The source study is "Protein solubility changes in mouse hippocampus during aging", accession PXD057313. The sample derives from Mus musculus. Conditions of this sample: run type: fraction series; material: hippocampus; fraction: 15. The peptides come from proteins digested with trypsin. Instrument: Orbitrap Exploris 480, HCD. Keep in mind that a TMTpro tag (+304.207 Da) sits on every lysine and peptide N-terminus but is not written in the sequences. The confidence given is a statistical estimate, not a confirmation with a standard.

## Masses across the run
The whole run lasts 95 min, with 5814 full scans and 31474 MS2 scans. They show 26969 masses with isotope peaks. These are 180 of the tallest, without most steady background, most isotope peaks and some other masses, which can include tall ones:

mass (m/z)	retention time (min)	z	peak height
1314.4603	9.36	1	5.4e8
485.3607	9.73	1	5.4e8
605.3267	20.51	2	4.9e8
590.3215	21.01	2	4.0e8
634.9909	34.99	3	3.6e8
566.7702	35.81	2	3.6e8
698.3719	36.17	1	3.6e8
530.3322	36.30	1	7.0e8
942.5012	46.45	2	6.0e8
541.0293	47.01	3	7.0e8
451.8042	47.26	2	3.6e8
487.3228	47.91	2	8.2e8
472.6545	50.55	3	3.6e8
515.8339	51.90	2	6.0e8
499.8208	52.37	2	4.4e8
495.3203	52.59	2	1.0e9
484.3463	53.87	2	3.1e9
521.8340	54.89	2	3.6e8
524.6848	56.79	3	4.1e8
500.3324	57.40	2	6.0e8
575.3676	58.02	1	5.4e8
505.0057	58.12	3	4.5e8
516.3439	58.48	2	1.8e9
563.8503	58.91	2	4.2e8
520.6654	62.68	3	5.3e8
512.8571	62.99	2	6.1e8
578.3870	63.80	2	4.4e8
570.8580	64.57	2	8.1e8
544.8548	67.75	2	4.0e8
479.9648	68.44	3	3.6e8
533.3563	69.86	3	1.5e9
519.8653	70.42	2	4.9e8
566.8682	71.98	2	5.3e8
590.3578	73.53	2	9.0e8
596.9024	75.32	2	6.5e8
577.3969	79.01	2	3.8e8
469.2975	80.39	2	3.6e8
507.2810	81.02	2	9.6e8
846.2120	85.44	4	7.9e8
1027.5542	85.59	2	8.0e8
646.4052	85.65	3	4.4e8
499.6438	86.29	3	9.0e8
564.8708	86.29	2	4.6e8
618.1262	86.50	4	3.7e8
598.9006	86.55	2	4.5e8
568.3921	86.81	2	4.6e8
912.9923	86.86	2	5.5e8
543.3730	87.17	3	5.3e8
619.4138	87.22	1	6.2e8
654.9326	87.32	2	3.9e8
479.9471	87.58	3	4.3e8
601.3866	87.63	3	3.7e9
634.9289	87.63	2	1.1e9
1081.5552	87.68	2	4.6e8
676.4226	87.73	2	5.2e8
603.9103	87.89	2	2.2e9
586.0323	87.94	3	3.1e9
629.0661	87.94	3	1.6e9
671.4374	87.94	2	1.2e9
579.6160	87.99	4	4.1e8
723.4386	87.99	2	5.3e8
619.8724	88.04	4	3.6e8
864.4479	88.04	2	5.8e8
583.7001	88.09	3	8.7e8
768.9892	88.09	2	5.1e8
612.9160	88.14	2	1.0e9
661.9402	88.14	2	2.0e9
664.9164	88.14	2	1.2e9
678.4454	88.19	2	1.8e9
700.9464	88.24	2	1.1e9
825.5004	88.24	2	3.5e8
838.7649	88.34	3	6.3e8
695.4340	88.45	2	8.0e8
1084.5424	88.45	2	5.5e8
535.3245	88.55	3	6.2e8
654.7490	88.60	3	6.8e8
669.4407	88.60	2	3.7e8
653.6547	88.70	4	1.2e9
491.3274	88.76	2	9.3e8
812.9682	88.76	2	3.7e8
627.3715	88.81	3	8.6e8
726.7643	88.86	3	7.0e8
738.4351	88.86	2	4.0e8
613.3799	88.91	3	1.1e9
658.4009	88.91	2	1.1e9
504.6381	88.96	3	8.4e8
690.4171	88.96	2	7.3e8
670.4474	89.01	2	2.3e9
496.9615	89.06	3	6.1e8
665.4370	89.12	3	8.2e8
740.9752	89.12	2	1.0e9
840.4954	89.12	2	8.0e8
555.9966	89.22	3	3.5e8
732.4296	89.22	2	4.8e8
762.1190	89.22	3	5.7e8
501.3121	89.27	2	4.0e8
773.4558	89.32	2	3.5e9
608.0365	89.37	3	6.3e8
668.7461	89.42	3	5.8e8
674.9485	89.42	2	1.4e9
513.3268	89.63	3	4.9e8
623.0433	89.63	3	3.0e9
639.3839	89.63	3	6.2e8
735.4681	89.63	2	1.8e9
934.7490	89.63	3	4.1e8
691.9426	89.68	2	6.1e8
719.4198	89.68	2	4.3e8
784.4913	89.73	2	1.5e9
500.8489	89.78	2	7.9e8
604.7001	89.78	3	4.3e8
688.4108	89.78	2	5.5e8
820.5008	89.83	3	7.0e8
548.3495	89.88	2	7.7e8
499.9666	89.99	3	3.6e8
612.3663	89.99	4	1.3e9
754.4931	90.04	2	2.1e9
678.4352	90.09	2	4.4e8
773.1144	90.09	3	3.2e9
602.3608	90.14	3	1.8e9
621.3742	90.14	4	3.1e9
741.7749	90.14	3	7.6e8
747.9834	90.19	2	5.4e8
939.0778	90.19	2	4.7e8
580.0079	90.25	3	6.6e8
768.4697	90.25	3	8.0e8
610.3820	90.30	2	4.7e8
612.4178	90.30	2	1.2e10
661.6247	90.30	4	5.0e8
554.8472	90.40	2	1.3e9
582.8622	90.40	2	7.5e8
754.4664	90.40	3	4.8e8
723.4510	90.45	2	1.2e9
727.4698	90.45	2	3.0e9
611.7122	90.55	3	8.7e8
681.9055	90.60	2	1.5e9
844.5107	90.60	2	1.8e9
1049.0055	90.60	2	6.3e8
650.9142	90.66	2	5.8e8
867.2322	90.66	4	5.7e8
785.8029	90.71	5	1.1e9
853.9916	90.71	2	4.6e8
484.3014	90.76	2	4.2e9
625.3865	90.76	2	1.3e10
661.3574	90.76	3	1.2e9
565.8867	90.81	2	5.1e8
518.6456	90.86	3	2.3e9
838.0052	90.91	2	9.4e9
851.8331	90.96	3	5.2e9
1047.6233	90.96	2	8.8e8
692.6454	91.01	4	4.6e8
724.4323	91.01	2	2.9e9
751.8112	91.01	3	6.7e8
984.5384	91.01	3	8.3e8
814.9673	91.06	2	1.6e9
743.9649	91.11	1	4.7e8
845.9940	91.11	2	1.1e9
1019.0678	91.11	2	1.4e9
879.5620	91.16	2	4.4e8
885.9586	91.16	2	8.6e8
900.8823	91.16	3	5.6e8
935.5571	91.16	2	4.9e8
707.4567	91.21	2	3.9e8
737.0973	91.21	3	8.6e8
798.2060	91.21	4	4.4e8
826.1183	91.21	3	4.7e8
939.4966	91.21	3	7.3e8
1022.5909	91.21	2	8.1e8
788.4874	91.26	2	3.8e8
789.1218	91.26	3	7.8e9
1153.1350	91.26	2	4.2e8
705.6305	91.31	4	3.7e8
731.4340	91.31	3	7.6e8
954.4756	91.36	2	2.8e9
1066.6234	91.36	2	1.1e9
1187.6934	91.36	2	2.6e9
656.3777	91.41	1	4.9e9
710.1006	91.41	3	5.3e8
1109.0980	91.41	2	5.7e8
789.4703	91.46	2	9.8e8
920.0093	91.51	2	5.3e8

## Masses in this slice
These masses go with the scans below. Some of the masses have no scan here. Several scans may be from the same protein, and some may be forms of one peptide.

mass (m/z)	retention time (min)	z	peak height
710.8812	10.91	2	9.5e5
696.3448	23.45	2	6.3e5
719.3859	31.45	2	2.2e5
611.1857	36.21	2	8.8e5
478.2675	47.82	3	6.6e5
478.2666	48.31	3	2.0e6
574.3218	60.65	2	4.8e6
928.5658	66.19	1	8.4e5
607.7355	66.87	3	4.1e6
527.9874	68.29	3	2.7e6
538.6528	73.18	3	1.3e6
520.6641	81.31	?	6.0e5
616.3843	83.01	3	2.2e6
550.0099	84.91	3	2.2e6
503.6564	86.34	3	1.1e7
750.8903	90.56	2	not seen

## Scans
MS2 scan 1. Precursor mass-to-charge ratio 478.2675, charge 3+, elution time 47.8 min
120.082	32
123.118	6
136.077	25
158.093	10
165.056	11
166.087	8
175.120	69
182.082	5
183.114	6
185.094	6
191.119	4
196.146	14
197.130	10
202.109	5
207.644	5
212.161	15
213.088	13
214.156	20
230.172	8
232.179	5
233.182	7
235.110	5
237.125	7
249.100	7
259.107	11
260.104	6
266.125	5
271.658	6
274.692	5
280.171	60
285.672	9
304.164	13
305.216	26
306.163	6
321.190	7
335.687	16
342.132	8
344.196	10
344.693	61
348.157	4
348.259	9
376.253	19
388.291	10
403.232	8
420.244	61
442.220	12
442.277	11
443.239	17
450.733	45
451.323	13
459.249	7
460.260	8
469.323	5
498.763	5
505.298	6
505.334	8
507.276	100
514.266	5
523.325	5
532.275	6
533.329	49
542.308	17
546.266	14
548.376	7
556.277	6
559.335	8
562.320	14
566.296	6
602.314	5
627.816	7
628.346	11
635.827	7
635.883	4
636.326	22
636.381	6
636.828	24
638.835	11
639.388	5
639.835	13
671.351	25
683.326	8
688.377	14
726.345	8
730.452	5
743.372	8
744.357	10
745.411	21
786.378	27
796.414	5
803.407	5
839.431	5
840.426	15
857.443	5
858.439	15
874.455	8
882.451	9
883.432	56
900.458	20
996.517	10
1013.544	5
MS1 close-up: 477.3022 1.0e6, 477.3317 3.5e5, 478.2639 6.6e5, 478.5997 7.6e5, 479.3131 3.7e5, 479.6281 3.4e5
Putative peptide: DLPDEVRER
Estimated confidence: firm, 99%
Alternative assignments: nothing close
Protein: Serine/threonine-protein phosphatase 6 regulatory subunit 3 (Ppp6r3, Q922D4)
Peak identities: 158.093 y1-NH3, 175.120 y1, 185.094 internal PD-CO, 213.088 internal PD, 271.658 y4-NH3++, 280.171 y4++, 304.164 y2, 305.216 whole tag, 335.687 y5-H2O++, 342.132 internal PDE, 344.693 y5++, 420.244 b1, 442.220 y7-NH3++, 443.239 y3-NH3, 450.733 y7++, 498.763 y8-NH3++, 505.334 a2, 507.276 y8++, 514.266 internal EVRE, 533.329 b2, 542.308 y4-NH3, 559.335 y4, 671.351 y5-NH3, 688.377 y5, 726.345 internal PDEVRE, 745.411 b4, 786.378 y6-NH3, 803.407 y6, 874.455 b5, 882.451 y7-H2O, 883.432 y7-NH3, 900.458 y7, 996.517 y8-NH3, 1013.544 y8

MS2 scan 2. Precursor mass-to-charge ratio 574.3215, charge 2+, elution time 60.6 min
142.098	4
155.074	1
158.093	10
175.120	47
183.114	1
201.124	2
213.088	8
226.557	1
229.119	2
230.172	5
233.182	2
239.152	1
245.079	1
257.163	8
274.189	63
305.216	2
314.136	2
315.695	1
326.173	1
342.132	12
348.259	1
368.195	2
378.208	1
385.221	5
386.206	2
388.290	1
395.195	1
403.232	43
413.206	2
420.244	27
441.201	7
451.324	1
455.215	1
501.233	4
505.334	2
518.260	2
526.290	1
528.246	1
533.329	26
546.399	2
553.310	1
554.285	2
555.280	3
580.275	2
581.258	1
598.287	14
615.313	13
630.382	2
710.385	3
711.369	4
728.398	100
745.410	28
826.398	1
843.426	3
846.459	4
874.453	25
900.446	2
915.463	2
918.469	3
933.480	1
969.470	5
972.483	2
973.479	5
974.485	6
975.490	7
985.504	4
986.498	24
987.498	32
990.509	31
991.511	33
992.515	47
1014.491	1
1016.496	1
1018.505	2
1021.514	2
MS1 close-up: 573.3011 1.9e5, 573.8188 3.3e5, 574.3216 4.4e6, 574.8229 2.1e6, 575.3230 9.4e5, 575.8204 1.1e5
Against scan 1, the neutral mass is about 285.15 Da lighter. Shared peaks include that scan's b1, b2, b4, b5 and y1. Moved by the same mass: scan 1's y4 to 274.189 (y2 here), y5 to 403.232 (y3 here), y6 to 518.260 (y4 here), y7 to 615.313 (y5 here), y8 to 728.398 (y6 here).
Putative peptide: DLPDEVR
Estimated confidence: firm, 99%
Alternative assignments: nothing close
Protein: Serine/threonine-protein phosphatase 6 regulatory subunit 3 (Ppp6r3, Q922D4)
Peak identities: 158.093 y1-NH3, 175.120 y1, 201.124 internal EV-CO, 213.088 internal PD, 229.119 internal EV, 245.079 internal DE, 257.163 y2-NH3, 274.189 y2, 305.216 whole tag, 326.173 internal LPD, 342.132 internal PDE, 385.221 y3-H2O, 386.206 y3-NH3, 403.232 y3, 420.244 b1, 441.201 internal PDEV, 455.215 internal LPDE, 501.233 y4-NH3, 505.334 a2, 518.260 y4, 533.329 b2, 598.287 y5-NH3, 615.313 y5, 630.382 b3, 710.385 y6-H2O, 711.369 y6-NH3, 728.398 y6, 745.410 b4, 846.459 a5, 874.453 b5

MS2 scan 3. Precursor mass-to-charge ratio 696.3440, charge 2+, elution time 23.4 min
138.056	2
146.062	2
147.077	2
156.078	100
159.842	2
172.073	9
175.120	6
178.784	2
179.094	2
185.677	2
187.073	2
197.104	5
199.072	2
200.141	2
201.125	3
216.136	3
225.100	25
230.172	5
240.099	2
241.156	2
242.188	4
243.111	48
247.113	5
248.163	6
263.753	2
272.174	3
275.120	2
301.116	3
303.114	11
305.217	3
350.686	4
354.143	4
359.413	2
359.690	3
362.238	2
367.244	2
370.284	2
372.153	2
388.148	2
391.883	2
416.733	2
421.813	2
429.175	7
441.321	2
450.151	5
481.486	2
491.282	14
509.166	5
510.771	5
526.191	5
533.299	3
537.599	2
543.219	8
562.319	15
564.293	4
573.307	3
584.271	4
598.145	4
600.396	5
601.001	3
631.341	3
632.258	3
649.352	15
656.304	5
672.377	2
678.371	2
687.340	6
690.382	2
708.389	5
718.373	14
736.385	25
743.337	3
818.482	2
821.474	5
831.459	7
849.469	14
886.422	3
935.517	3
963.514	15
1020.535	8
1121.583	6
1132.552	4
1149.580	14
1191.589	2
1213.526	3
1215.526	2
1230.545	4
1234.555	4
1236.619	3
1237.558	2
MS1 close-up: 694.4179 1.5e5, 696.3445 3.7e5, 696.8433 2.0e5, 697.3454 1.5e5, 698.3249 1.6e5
Putative peptide: GEASSLNGESH
Estimated confidence: firm, 99%
Alternative assignments: nothing close
Protein: YY1-associated factor 2 (Yaf2, Q99LW6)
Peak identities: 156.078 y1, 172.073 internal NG, 187.073 internal GE, 201.125 internal SL, 225.100 y2-H2O, 243.111 y2, 301.116 internal NGE, 305.217 whole tag, 354.143 y3-H2O, 362.238 b1, 372.153 y3, 388.148 internal NGES, 429.175 y4, 491.282 b2, 526.191 y5-NH3, 543.219 y5, 562.319 b3, 631.341 b4-H2O, 649.352 b4, 656.304 y6, 687.340 precursor-H2O++, 708.389 a5, 718.373 b5-H2O, 736.385 b5, 743.337 y7, 821.474 a6, 831.459 b6-H2O, 849.469 b6, 935.517 a7, 963.514 b7, 1020.535 b8, 1121.583 a9, 1132.552 b9-NH3, 1149.580 b9, 1236.619 b10

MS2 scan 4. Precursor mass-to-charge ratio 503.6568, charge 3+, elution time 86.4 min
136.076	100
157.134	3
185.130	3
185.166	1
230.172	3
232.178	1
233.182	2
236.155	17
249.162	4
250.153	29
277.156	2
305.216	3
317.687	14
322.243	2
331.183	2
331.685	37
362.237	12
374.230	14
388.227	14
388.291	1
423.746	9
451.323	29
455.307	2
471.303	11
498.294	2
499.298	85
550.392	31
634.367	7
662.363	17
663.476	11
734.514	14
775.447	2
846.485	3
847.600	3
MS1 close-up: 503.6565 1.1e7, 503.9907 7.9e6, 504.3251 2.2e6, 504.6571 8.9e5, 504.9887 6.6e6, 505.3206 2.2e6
Putative peptide: GHYIAIVK
Estimated confidence: firm, 99%
Alternative assignments: nothing close
Protein: Ubiquitin carboxyl-terminal hydrolase 12 (Usp12, Q9D9M2)
Peak identities: 136.076 Imm-Y, 157.134 internal IA-CO, 185.130 internal IA, 249.162 internal YI-CO, 250.153 b2++, 277.156 internal YI, 305.216 whole tag, 331.685 b3++, 362.237 b1, 388.227 b4++, 423.746 b5++, 451.323 y1, 471.303 a2, 499.298 b2, 550.392 y2, 634.367 a3, 662.363 b3, 663.476 y3, 734.514 y4, 775.447 b4, 846.485 b5, 847.600 y5

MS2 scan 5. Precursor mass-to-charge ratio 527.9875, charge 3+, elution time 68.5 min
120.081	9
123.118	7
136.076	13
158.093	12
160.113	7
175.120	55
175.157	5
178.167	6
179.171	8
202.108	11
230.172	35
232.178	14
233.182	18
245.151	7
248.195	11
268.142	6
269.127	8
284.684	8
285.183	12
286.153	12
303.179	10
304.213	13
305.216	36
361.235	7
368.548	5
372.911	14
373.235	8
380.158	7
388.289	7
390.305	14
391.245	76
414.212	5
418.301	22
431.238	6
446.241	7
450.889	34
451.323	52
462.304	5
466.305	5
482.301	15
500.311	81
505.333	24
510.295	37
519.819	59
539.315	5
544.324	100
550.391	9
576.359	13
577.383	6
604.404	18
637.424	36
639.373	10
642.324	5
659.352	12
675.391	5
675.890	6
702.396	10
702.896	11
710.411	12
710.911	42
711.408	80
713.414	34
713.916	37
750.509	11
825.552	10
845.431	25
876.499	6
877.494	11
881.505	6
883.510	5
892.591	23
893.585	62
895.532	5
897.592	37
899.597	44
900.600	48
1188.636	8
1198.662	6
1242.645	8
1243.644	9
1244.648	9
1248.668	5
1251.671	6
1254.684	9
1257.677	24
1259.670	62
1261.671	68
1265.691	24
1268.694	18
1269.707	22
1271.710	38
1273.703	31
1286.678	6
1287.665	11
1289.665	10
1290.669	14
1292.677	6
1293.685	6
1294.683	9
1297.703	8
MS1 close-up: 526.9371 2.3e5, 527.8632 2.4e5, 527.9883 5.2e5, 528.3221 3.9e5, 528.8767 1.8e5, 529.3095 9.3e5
Putative peptide: KWDLQQR
Estimated confidence: firm, 99%
Alternative assignments: nothing close
Protein: Leucine-rich repeat-containing protein 49 (Lrrc49, Q91YK0)
Peak identities: 158.093 y1-NH3, 175.120 y1, 286.153 y2-NH3, 303.179 y2, 305.216 whole tag, 414.212 y3-NH3, 431.238 y3, 462.304 b2++, 519.819 b3++, 544.324 y4, 576.359 b4++, 642.324 y5-NH3, 659.352 y5, 845.431 y6

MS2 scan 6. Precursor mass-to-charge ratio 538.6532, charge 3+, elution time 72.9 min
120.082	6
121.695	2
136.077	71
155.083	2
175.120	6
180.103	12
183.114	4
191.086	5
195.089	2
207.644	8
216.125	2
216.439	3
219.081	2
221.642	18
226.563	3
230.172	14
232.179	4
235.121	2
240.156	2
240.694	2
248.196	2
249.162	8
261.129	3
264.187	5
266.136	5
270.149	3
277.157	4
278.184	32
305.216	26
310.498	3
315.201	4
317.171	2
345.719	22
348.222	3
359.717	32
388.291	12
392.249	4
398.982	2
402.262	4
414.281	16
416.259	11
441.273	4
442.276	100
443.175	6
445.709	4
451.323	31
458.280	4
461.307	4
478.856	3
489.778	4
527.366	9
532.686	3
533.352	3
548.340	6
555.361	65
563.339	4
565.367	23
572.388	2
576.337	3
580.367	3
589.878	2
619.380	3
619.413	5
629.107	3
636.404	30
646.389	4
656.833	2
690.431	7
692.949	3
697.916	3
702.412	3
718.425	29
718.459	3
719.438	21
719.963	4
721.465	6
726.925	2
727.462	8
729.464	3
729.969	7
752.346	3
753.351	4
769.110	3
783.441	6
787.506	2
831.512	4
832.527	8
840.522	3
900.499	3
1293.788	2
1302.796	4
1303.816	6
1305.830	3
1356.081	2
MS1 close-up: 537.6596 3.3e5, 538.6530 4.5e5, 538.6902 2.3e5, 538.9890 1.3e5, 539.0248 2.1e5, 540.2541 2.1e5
Putative peptide: HLYLM(ox)ANK
Estimated confidence: firm, 99%
Alternative assignments: nothing close
Protein: Threonine synthase-like 1 (Thnsl1, Q8BH55)
Peak identities: 136.077 Imm-Y, 191.086 internal M(ox)A-CO, 219.081 internal M(ox)A, 221.642 b1++, 249.162 internal LY-CO, 261.129 internal LM(ox), 277.157 internal LY, 278.184 b2++, 305.216 whole tag, 359.717 b3++, 414.281 a1, 416.259 b4++, 442.276 b1, 451.323 y1, 489.778 b5++, 527.366 a2, 548.340 y2-NH3, 555.361 b2, 565.367 y2, 619.380 y3-NH3, 636.404 y3, 690.431 a3, 718.425 b3, 719.438 y4-CH4SO, 783.441 y4, 831.512 b4, 832.527 y5-CH4SO

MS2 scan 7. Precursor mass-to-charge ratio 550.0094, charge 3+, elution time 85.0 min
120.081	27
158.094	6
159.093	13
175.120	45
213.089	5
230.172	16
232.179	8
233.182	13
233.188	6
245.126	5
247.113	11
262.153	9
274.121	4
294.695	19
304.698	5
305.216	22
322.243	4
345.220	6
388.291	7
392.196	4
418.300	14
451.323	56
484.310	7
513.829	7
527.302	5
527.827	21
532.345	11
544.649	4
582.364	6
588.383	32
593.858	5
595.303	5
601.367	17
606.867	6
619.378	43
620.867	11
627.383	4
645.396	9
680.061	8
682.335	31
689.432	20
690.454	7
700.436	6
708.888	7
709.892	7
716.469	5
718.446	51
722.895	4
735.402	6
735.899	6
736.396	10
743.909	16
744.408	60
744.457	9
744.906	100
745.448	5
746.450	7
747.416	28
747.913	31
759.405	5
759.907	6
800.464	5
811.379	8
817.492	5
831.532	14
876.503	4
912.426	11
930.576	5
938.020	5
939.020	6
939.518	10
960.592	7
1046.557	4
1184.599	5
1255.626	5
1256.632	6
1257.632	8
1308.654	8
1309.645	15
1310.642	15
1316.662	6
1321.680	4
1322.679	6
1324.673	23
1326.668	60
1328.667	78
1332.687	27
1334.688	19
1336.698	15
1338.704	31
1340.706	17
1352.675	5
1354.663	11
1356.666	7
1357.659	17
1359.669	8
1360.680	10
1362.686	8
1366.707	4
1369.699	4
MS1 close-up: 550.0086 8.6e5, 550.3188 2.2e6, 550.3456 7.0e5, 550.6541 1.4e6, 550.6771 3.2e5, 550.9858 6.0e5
Putative peptide: IGGSVLQTHK
Estimated confidence: firm, 99%
Alternative assignments: nothing close
Protein: Protocadherin-20 (Pcdh20, Q8BIZ0)
Peak identities: 294.695 y2++, 305.216 whole tag, 345.220 y3++, 418.300 b1, 451.323 y1, 532.345 b3, 588.383 y2, 601.367 b4-H2O, 619.378 b4, 689.432 y3, 690.454 a5, 700.436 b5-H2O, 718.446 b5, 800.464 y4-NH3, 817.492 y4, 831.532 b6, 930.576 y5

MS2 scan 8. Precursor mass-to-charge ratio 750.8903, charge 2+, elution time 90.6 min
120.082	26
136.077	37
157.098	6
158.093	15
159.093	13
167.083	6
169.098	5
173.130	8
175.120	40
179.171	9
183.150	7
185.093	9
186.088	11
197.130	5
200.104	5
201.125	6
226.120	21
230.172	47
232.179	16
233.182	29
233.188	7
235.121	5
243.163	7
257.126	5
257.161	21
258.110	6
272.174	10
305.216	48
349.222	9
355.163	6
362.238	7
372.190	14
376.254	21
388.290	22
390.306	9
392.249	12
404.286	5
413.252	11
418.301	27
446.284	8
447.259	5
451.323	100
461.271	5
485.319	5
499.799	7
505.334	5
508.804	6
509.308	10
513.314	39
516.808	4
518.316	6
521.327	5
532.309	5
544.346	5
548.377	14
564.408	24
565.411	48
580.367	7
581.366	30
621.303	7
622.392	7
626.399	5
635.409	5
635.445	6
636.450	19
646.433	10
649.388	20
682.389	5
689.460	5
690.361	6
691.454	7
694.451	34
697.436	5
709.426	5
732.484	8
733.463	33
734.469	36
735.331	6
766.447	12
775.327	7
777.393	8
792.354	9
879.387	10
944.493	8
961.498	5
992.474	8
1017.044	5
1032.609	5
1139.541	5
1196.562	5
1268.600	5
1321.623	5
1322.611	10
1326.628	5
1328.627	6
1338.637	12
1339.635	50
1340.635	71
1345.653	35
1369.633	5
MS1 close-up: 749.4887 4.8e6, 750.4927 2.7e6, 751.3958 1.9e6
Putative peptide: GFLSGPMGSGMR
Estimated confidence: good, 90%
Alternative assignments: nothing close
Protein: Myelin expression factor 2 (Myef2, Q8C854)
Peak identities: 120.082 Imm-F, 158.093 y1-NH3, 175.120 y1, 305.216 whole tag, 362.238 b1, 509.308 b2, 622.392 b3, 709.426 b4, 735.331 y7, 766.447 b5, 775.327 y8-NH3, 792.354 y8, 879.387 y9, 992.474 y10, 1139.541 y11

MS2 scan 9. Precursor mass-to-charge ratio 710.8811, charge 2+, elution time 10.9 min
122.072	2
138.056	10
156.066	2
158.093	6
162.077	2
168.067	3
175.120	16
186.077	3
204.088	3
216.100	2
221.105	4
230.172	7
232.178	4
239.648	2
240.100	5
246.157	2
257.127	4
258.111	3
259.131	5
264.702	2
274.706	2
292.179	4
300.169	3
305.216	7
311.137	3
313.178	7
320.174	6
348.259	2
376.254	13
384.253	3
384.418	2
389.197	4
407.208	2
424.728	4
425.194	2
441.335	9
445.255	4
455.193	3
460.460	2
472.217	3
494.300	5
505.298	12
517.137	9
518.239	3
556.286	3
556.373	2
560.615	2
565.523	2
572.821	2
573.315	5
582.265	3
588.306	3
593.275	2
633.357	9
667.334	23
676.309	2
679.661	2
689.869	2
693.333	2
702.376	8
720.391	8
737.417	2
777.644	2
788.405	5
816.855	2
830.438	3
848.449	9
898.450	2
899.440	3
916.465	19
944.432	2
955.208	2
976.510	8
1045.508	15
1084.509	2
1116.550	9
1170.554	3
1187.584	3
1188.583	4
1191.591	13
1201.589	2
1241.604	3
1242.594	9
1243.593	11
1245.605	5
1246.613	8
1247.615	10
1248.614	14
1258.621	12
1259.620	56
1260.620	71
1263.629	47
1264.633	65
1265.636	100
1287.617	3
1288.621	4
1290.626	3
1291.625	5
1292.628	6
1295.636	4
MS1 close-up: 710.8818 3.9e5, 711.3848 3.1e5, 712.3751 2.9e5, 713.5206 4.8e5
Putative peptide: AEQSQQQAAR
Estimated confidence: firm, 99%
Alternative assignments: nothing close
Protein: CAP-Gly domain-containing linker protein 1 (Clip1, Q922J3)
Peak identities: 158.093 y1-NH3, 175.120 y1, 246.157 y2, 300.169 y3-NH3, 305.216 whole tag, 348.259 a1, 376.254 b1, 445.255 y4, 505.298 b2, 556.286 y5-NH3, 573.315 y5, 633.357 b3, 720.391 b4, 788.405 y7, 830.438 b5-H2O, 848.449 b5, 898.450 y8-H2O, 899.440 y8-NH3, 916.465 y8, 976.510 b6, 1045.508 y9

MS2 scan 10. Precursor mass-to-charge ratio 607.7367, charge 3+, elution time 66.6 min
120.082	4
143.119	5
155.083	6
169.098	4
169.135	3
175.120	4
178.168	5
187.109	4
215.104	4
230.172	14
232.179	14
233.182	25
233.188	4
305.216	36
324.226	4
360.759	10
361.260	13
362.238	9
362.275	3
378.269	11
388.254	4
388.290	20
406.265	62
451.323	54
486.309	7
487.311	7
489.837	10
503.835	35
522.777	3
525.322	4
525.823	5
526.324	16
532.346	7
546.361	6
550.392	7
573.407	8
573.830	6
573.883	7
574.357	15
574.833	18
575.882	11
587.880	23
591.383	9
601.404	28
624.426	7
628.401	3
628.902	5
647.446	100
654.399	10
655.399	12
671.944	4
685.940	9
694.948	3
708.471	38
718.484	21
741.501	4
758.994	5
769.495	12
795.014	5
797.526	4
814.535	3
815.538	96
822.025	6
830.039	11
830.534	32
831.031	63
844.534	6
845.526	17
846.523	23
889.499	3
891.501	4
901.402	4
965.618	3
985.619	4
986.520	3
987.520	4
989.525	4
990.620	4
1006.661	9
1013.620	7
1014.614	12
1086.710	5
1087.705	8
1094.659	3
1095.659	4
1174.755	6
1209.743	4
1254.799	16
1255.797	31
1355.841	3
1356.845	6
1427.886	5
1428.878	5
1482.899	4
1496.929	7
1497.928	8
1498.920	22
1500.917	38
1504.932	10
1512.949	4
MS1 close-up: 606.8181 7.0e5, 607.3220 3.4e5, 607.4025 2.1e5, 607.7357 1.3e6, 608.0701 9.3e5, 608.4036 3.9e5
Putative peptide: TPAKPAPVK
Estimated confidence: firm, 99%
Alternative assignments: nothing close
Protein: EG331392 protein (Gm5124, B2RQA0)
Peak identities: 305.216 whole tag, 324.226 y3++, 378.269 a1, 406.265 b1, 451.323 y1, 503.835 b4++, 546.361 a3, 550.392 y2, 574.357 b3, 587.880 b6++, 601.404 internal PAK, 624.426 y6++, 647.446 y3, 685.940 b8++, 708.471 y8++, 718.484 y4, 769.495 internal PAKPA, 815.538 y5, 1006.661 b4, 1174.755 b6

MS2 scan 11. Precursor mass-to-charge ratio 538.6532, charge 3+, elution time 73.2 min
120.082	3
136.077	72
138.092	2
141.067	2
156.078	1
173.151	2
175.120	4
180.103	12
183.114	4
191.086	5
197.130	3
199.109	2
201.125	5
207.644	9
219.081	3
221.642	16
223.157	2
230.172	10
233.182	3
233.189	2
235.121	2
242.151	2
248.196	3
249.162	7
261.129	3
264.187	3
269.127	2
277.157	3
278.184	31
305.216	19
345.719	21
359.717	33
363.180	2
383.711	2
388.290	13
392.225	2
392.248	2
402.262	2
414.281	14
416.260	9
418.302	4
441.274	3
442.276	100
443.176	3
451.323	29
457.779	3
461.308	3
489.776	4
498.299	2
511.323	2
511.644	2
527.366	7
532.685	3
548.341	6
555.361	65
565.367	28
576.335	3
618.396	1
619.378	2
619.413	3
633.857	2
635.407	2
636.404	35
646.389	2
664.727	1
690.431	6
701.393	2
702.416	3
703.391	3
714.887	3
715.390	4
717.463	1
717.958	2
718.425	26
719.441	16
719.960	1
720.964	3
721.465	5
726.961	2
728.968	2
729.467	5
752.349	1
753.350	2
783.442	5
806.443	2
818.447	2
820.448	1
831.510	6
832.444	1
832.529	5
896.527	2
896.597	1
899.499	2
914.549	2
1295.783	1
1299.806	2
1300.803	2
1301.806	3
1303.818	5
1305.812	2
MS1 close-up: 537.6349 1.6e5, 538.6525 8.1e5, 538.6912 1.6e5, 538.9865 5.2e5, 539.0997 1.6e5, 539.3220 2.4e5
The same precursor as scan 6 and at about the same time. Shared peaks include that scan's b3++, b4, b4++, b5++, y1, y2, y3 and y4.
Putative peptide: HLYLM(ox)ANK
Estimated confidence: firm, 99%
Alternative assignments: nothing close
Protein: Threonine synthase-like 1 (Thnsl1, Q8BH55)
Peak identities: 136.077 Imm-Y, 191.086 internal M(ox)A-CO, 219.081 internal M(ox)A, 221.642 b1++, 249.162 internal LY-CO, 261.129 internal LM(ox), 277.157 internal LY, 278.184 b2++, 305.216 whole tag, 359.717 b3++, 383.711 y4-NH3++, 392.225 y4++, 414.281 a1, 416.260 b4++, 442.276 b1, 451.323 y1, 489.776 b5++, 527.366 a2, 548.341 y2-NH3, 555.361 b2, 565.367 y2, 618.396 y3-H2O, 619.378 y3-NH3, 636.404 y3, 690.431 a3, 718.425 b3, 719.441 y4-CH4SO, 783.442 y4, 831.510 b4, 832.529 y5-CH4SO, 896.527 y5, 914.549 b5-CH4SO

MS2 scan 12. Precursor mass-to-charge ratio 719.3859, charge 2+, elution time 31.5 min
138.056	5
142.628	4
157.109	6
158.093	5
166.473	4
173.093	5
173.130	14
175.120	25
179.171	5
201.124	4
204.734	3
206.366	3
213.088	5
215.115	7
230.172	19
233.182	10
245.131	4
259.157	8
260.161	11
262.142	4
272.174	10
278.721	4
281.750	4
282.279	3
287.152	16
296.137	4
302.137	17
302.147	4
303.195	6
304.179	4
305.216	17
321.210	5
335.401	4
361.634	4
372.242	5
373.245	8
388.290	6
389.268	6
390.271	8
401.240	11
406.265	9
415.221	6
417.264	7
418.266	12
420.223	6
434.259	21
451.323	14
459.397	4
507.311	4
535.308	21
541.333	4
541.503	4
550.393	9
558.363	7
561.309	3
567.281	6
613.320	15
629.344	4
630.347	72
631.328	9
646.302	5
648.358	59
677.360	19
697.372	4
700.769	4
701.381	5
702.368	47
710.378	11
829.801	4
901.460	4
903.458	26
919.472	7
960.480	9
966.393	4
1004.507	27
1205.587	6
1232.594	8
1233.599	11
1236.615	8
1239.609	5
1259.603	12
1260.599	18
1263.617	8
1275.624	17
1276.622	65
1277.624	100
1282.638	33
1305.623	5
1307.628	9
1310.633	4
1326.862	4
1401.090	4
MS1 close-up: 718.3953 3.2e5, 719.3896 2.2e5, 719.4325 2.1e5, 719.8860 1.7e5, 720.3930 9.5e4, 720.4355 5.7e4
Putative peptide: ETPEGTVTSGR
Estimated confidence: firm, 99%
Alternative assignments: nothing close
Protein: Unconventional myosin-IXa (Myo9a, Q8C170)
Peak identities: 157.109 y1-H2O, 158.093 y1-NH3, 175.120 y1, 215.115 y2-NH3, 302.147 y3-NH3, 305.216 whole tag, 406.265 a1, 420.223 y4, 434.259 b1, 507.311 a2, 535.308 b2, 677.360 y7, 710.378 precursor-H2O++, 901.460 b6-H2O, 903.458 y9, 919.472 b6, 1004.507 y10

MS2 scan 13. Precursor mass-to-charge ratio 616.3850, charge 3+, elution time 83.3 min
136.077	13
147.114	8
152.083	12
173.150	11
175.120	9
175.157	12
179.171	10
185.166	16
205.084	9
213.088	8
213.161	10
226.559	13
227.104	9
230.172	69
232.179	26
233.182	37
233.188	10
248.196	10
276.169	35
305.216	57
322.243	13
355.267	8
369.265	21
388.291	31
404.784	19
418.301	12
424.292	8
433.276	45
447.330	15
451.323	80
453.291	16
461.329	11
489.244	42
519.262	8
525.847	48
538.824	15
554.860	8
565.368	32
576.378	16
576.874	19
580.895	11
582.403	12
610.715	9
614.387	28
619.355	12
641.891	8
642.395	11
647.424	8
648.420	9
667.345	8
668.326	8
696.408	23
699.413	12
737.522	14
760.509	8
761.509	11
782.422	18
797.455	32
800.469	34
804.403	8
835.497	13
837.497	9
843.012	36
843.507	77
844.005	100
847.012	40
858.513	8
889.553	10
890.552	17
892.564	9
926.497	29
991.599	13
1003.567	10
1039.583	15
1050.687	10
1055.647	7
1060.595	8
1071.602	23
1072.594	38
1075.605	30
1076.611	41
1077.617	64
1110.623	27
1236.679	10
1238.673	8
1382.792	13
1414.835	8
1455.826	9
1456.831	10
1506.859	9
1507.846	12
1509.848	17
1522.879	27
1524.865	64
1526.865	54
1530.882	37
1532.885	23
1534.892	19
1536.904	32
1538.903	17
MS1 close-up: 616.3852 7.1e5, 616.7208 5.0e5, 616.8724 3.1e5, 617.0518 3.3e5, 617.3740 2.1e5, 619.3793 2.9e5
Putative peptide: KALETMNK
Estimated confidence: firm, 99%
Alternative assignments: nothing close
Protein: Myelin expression factor 2 (Myef2, Q8C854)
Peak identities: 305.216 whole tag, 369.265 b1++, 404.784 b2++, 451.323 y1, 461.329 b3++, 525.847 b4++, 565.368 y2, 576.378 b5++, 576.874 b5++ iso1, 641.891 b6++, 642.395 b6++ iso1, 696.408 y3, 737.522 b1, 797.455 y4, 926.497 y5, 1039.583 y6, 1050.687 b4, 1110.623 y7

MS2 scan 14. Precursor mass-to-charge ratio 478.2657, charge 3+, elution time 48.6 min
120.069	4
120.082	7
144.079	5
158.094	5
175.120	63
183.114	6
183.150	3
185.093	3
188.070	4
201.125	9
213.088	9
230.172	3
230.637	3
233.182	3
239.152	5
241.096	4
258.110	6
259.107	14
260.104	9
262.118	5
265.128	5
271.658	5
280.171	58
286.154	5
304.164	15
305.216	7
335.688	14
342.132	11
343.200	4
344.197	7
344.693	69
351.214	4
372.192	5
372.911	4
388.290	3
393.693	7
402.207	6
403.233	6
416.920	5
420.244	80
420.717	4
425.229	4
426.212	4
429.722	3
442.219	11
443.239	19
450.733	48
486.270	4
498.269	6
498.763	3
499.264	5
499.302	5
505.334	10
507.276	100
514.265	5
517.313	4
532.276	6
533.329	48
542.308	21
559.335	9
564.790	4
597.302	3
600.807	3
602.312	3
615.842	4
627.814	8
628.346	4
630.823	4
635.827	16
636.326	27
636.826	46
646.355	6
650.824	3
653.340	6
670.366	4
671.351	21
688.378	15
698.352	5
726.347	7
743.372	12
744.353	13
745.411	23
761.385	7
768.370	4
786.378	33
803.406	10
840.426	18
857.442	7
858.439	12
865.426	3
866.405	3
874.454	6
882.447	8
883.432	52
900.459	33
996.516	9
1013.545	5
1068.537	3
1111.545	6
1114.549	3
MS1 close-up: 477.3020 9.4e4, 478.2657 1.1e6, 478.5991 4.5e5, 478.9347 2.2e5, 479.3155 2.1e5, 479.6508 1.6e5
Same precursor as scan 1. Shared peaks include scan 1's y4++, y5, y5++, y6, y7, y7++, y8 and y8++.
Putative peptide: DLPDEVRER
Estimated confidence: firm, 99%
Alternative assignments: nothing close
Protein: Serine/threonine-protein phosphatase 6 regulatory subunit 3 (Ppp6r3, Q922D4)
Peak identities: 158.094 y1-NH3, 175.120 y1, 185.093 internal PD-CO, 213.088 internal PD, 230.637 y3++, 271.658 y4-NH3++, 280.171 y4++, 286.154 y2-H2O, 304.164 y2, 305.216 whole tag, 335.688 y5-H2O++, 342.132 internal PDE, 344.693 y5++, 393.693 y6-NH3++, 402.207 y6++, 420.244 b1, 442.219 y7-NH3++, 443.239 y3-NH3, 450.733 y7++, 498.269 y8-H2O++, 498.763 y8-NH3++, 505.334 a2, 507.276 y8++, 514.265 internal EVRE, 533.329 b2, 542.308 y4-NH3, 559.335 y4, 597.302 internal PDEVR, 670.366 y5-H2O, 671.351 y5-NH3, 688.378 y5, 726.347 internal PDEVRE, 745.411 b4, 786.378 y6-NH3, 803.406 y6, 874.454 b5, 882.447 y7-H2O, 883.432 y7-NH3, 900.459 y7, 996.516 y8-NH3, 1013.545 y8

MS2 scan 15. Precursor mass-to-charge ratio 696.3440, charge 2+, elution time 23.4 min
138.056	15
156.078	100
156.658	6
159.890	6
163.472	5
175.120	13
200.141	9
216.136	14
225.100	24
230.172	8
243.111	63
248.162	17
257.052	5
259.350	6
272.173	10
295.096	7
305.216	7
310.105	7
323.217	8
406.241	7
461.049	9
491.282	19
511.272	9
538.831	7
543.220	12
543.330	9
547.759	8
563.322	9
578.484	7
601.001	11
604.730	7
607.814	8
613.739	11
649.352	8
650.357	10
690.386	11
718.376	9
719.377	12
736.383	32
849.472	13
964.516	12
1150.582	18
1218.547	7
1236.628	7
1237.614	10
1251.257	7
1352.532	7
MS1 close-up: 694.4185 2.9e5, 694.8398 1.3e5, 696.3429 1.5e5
The same precursor as scan 3 and at about the same time. Recurring here: that scan's b2, b4, b5, b6, y1, y2 and y5.
Putative peptide: GEASSLNGESH
Estimated confidence: firm, 99%
Alternative assignments: nothing close
Protein: YY1-associated factor 2 (Yaf2, Q99LW6)
Peak identities: 156.078 y1, 225.100 y2-H2O, 243.111 y2, 305.216 whole tag, 491.282 b2, 543.220 y5, 649.352 b4, 718.376 b5-H2O, 736.383 b5, 849.472 b6

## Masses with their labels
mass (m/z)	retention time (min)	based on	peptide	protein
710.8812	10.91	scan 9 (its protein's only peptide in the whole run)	AEQSQQQAAR	Clip1 (rests on one peptide)
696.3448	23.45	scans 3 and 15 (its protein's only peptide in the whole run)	GEASSLNGESH	Yaf2 (rests on one peptide)
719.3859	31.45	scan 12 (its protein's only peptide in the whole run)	ETPEGTVTSGR	Myo9a (rests on one peptide)
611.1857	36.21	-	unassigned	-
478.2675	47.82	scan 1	DLPDEVRER	Ppp6r3
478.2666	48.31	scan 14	DLPDEVRER	Ppp6r3
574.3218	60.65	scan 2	DLPDEVR	Ppp6r3
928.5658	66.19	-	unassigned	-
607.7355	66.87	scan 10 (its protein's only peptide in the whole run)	TPAKPAPVK	EG331392 protein (B2RQA0) (rests on one peptide)
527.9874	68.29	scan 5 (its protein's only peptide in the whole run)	KWDLQQR	Lrrc49 (rests on one peptide)
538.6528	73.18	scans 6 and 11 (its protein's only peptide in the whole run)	HLYLM(ox)ANK	Thnsl1 (rests on one peptide)
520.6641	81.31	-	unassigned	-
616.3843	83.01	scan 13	KALETMNK	Myef2
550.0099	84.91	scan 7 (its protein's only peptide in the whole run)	IGGSVLQTHK	Pcdh20 (rests on one peptide)
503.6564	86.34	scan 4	GHYIAIVK	Usp12
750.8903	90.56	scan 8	GFLSGPMGSGMR	Myef2

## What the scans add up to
- Scans 1, 2 and 14: 2 peptides of Serine/threonine-protein phosphatase 6 regulatory subunit 3 (Ppp6r3, Q922D4). These scans cover residues 487-495 of its 844 residues.
- Scans 8 and 13: 2 peptides of Myelin expression factor 2 (Myef2, Q8C854). These scans cover residues 147-154 and 495-506 of its 591 residues.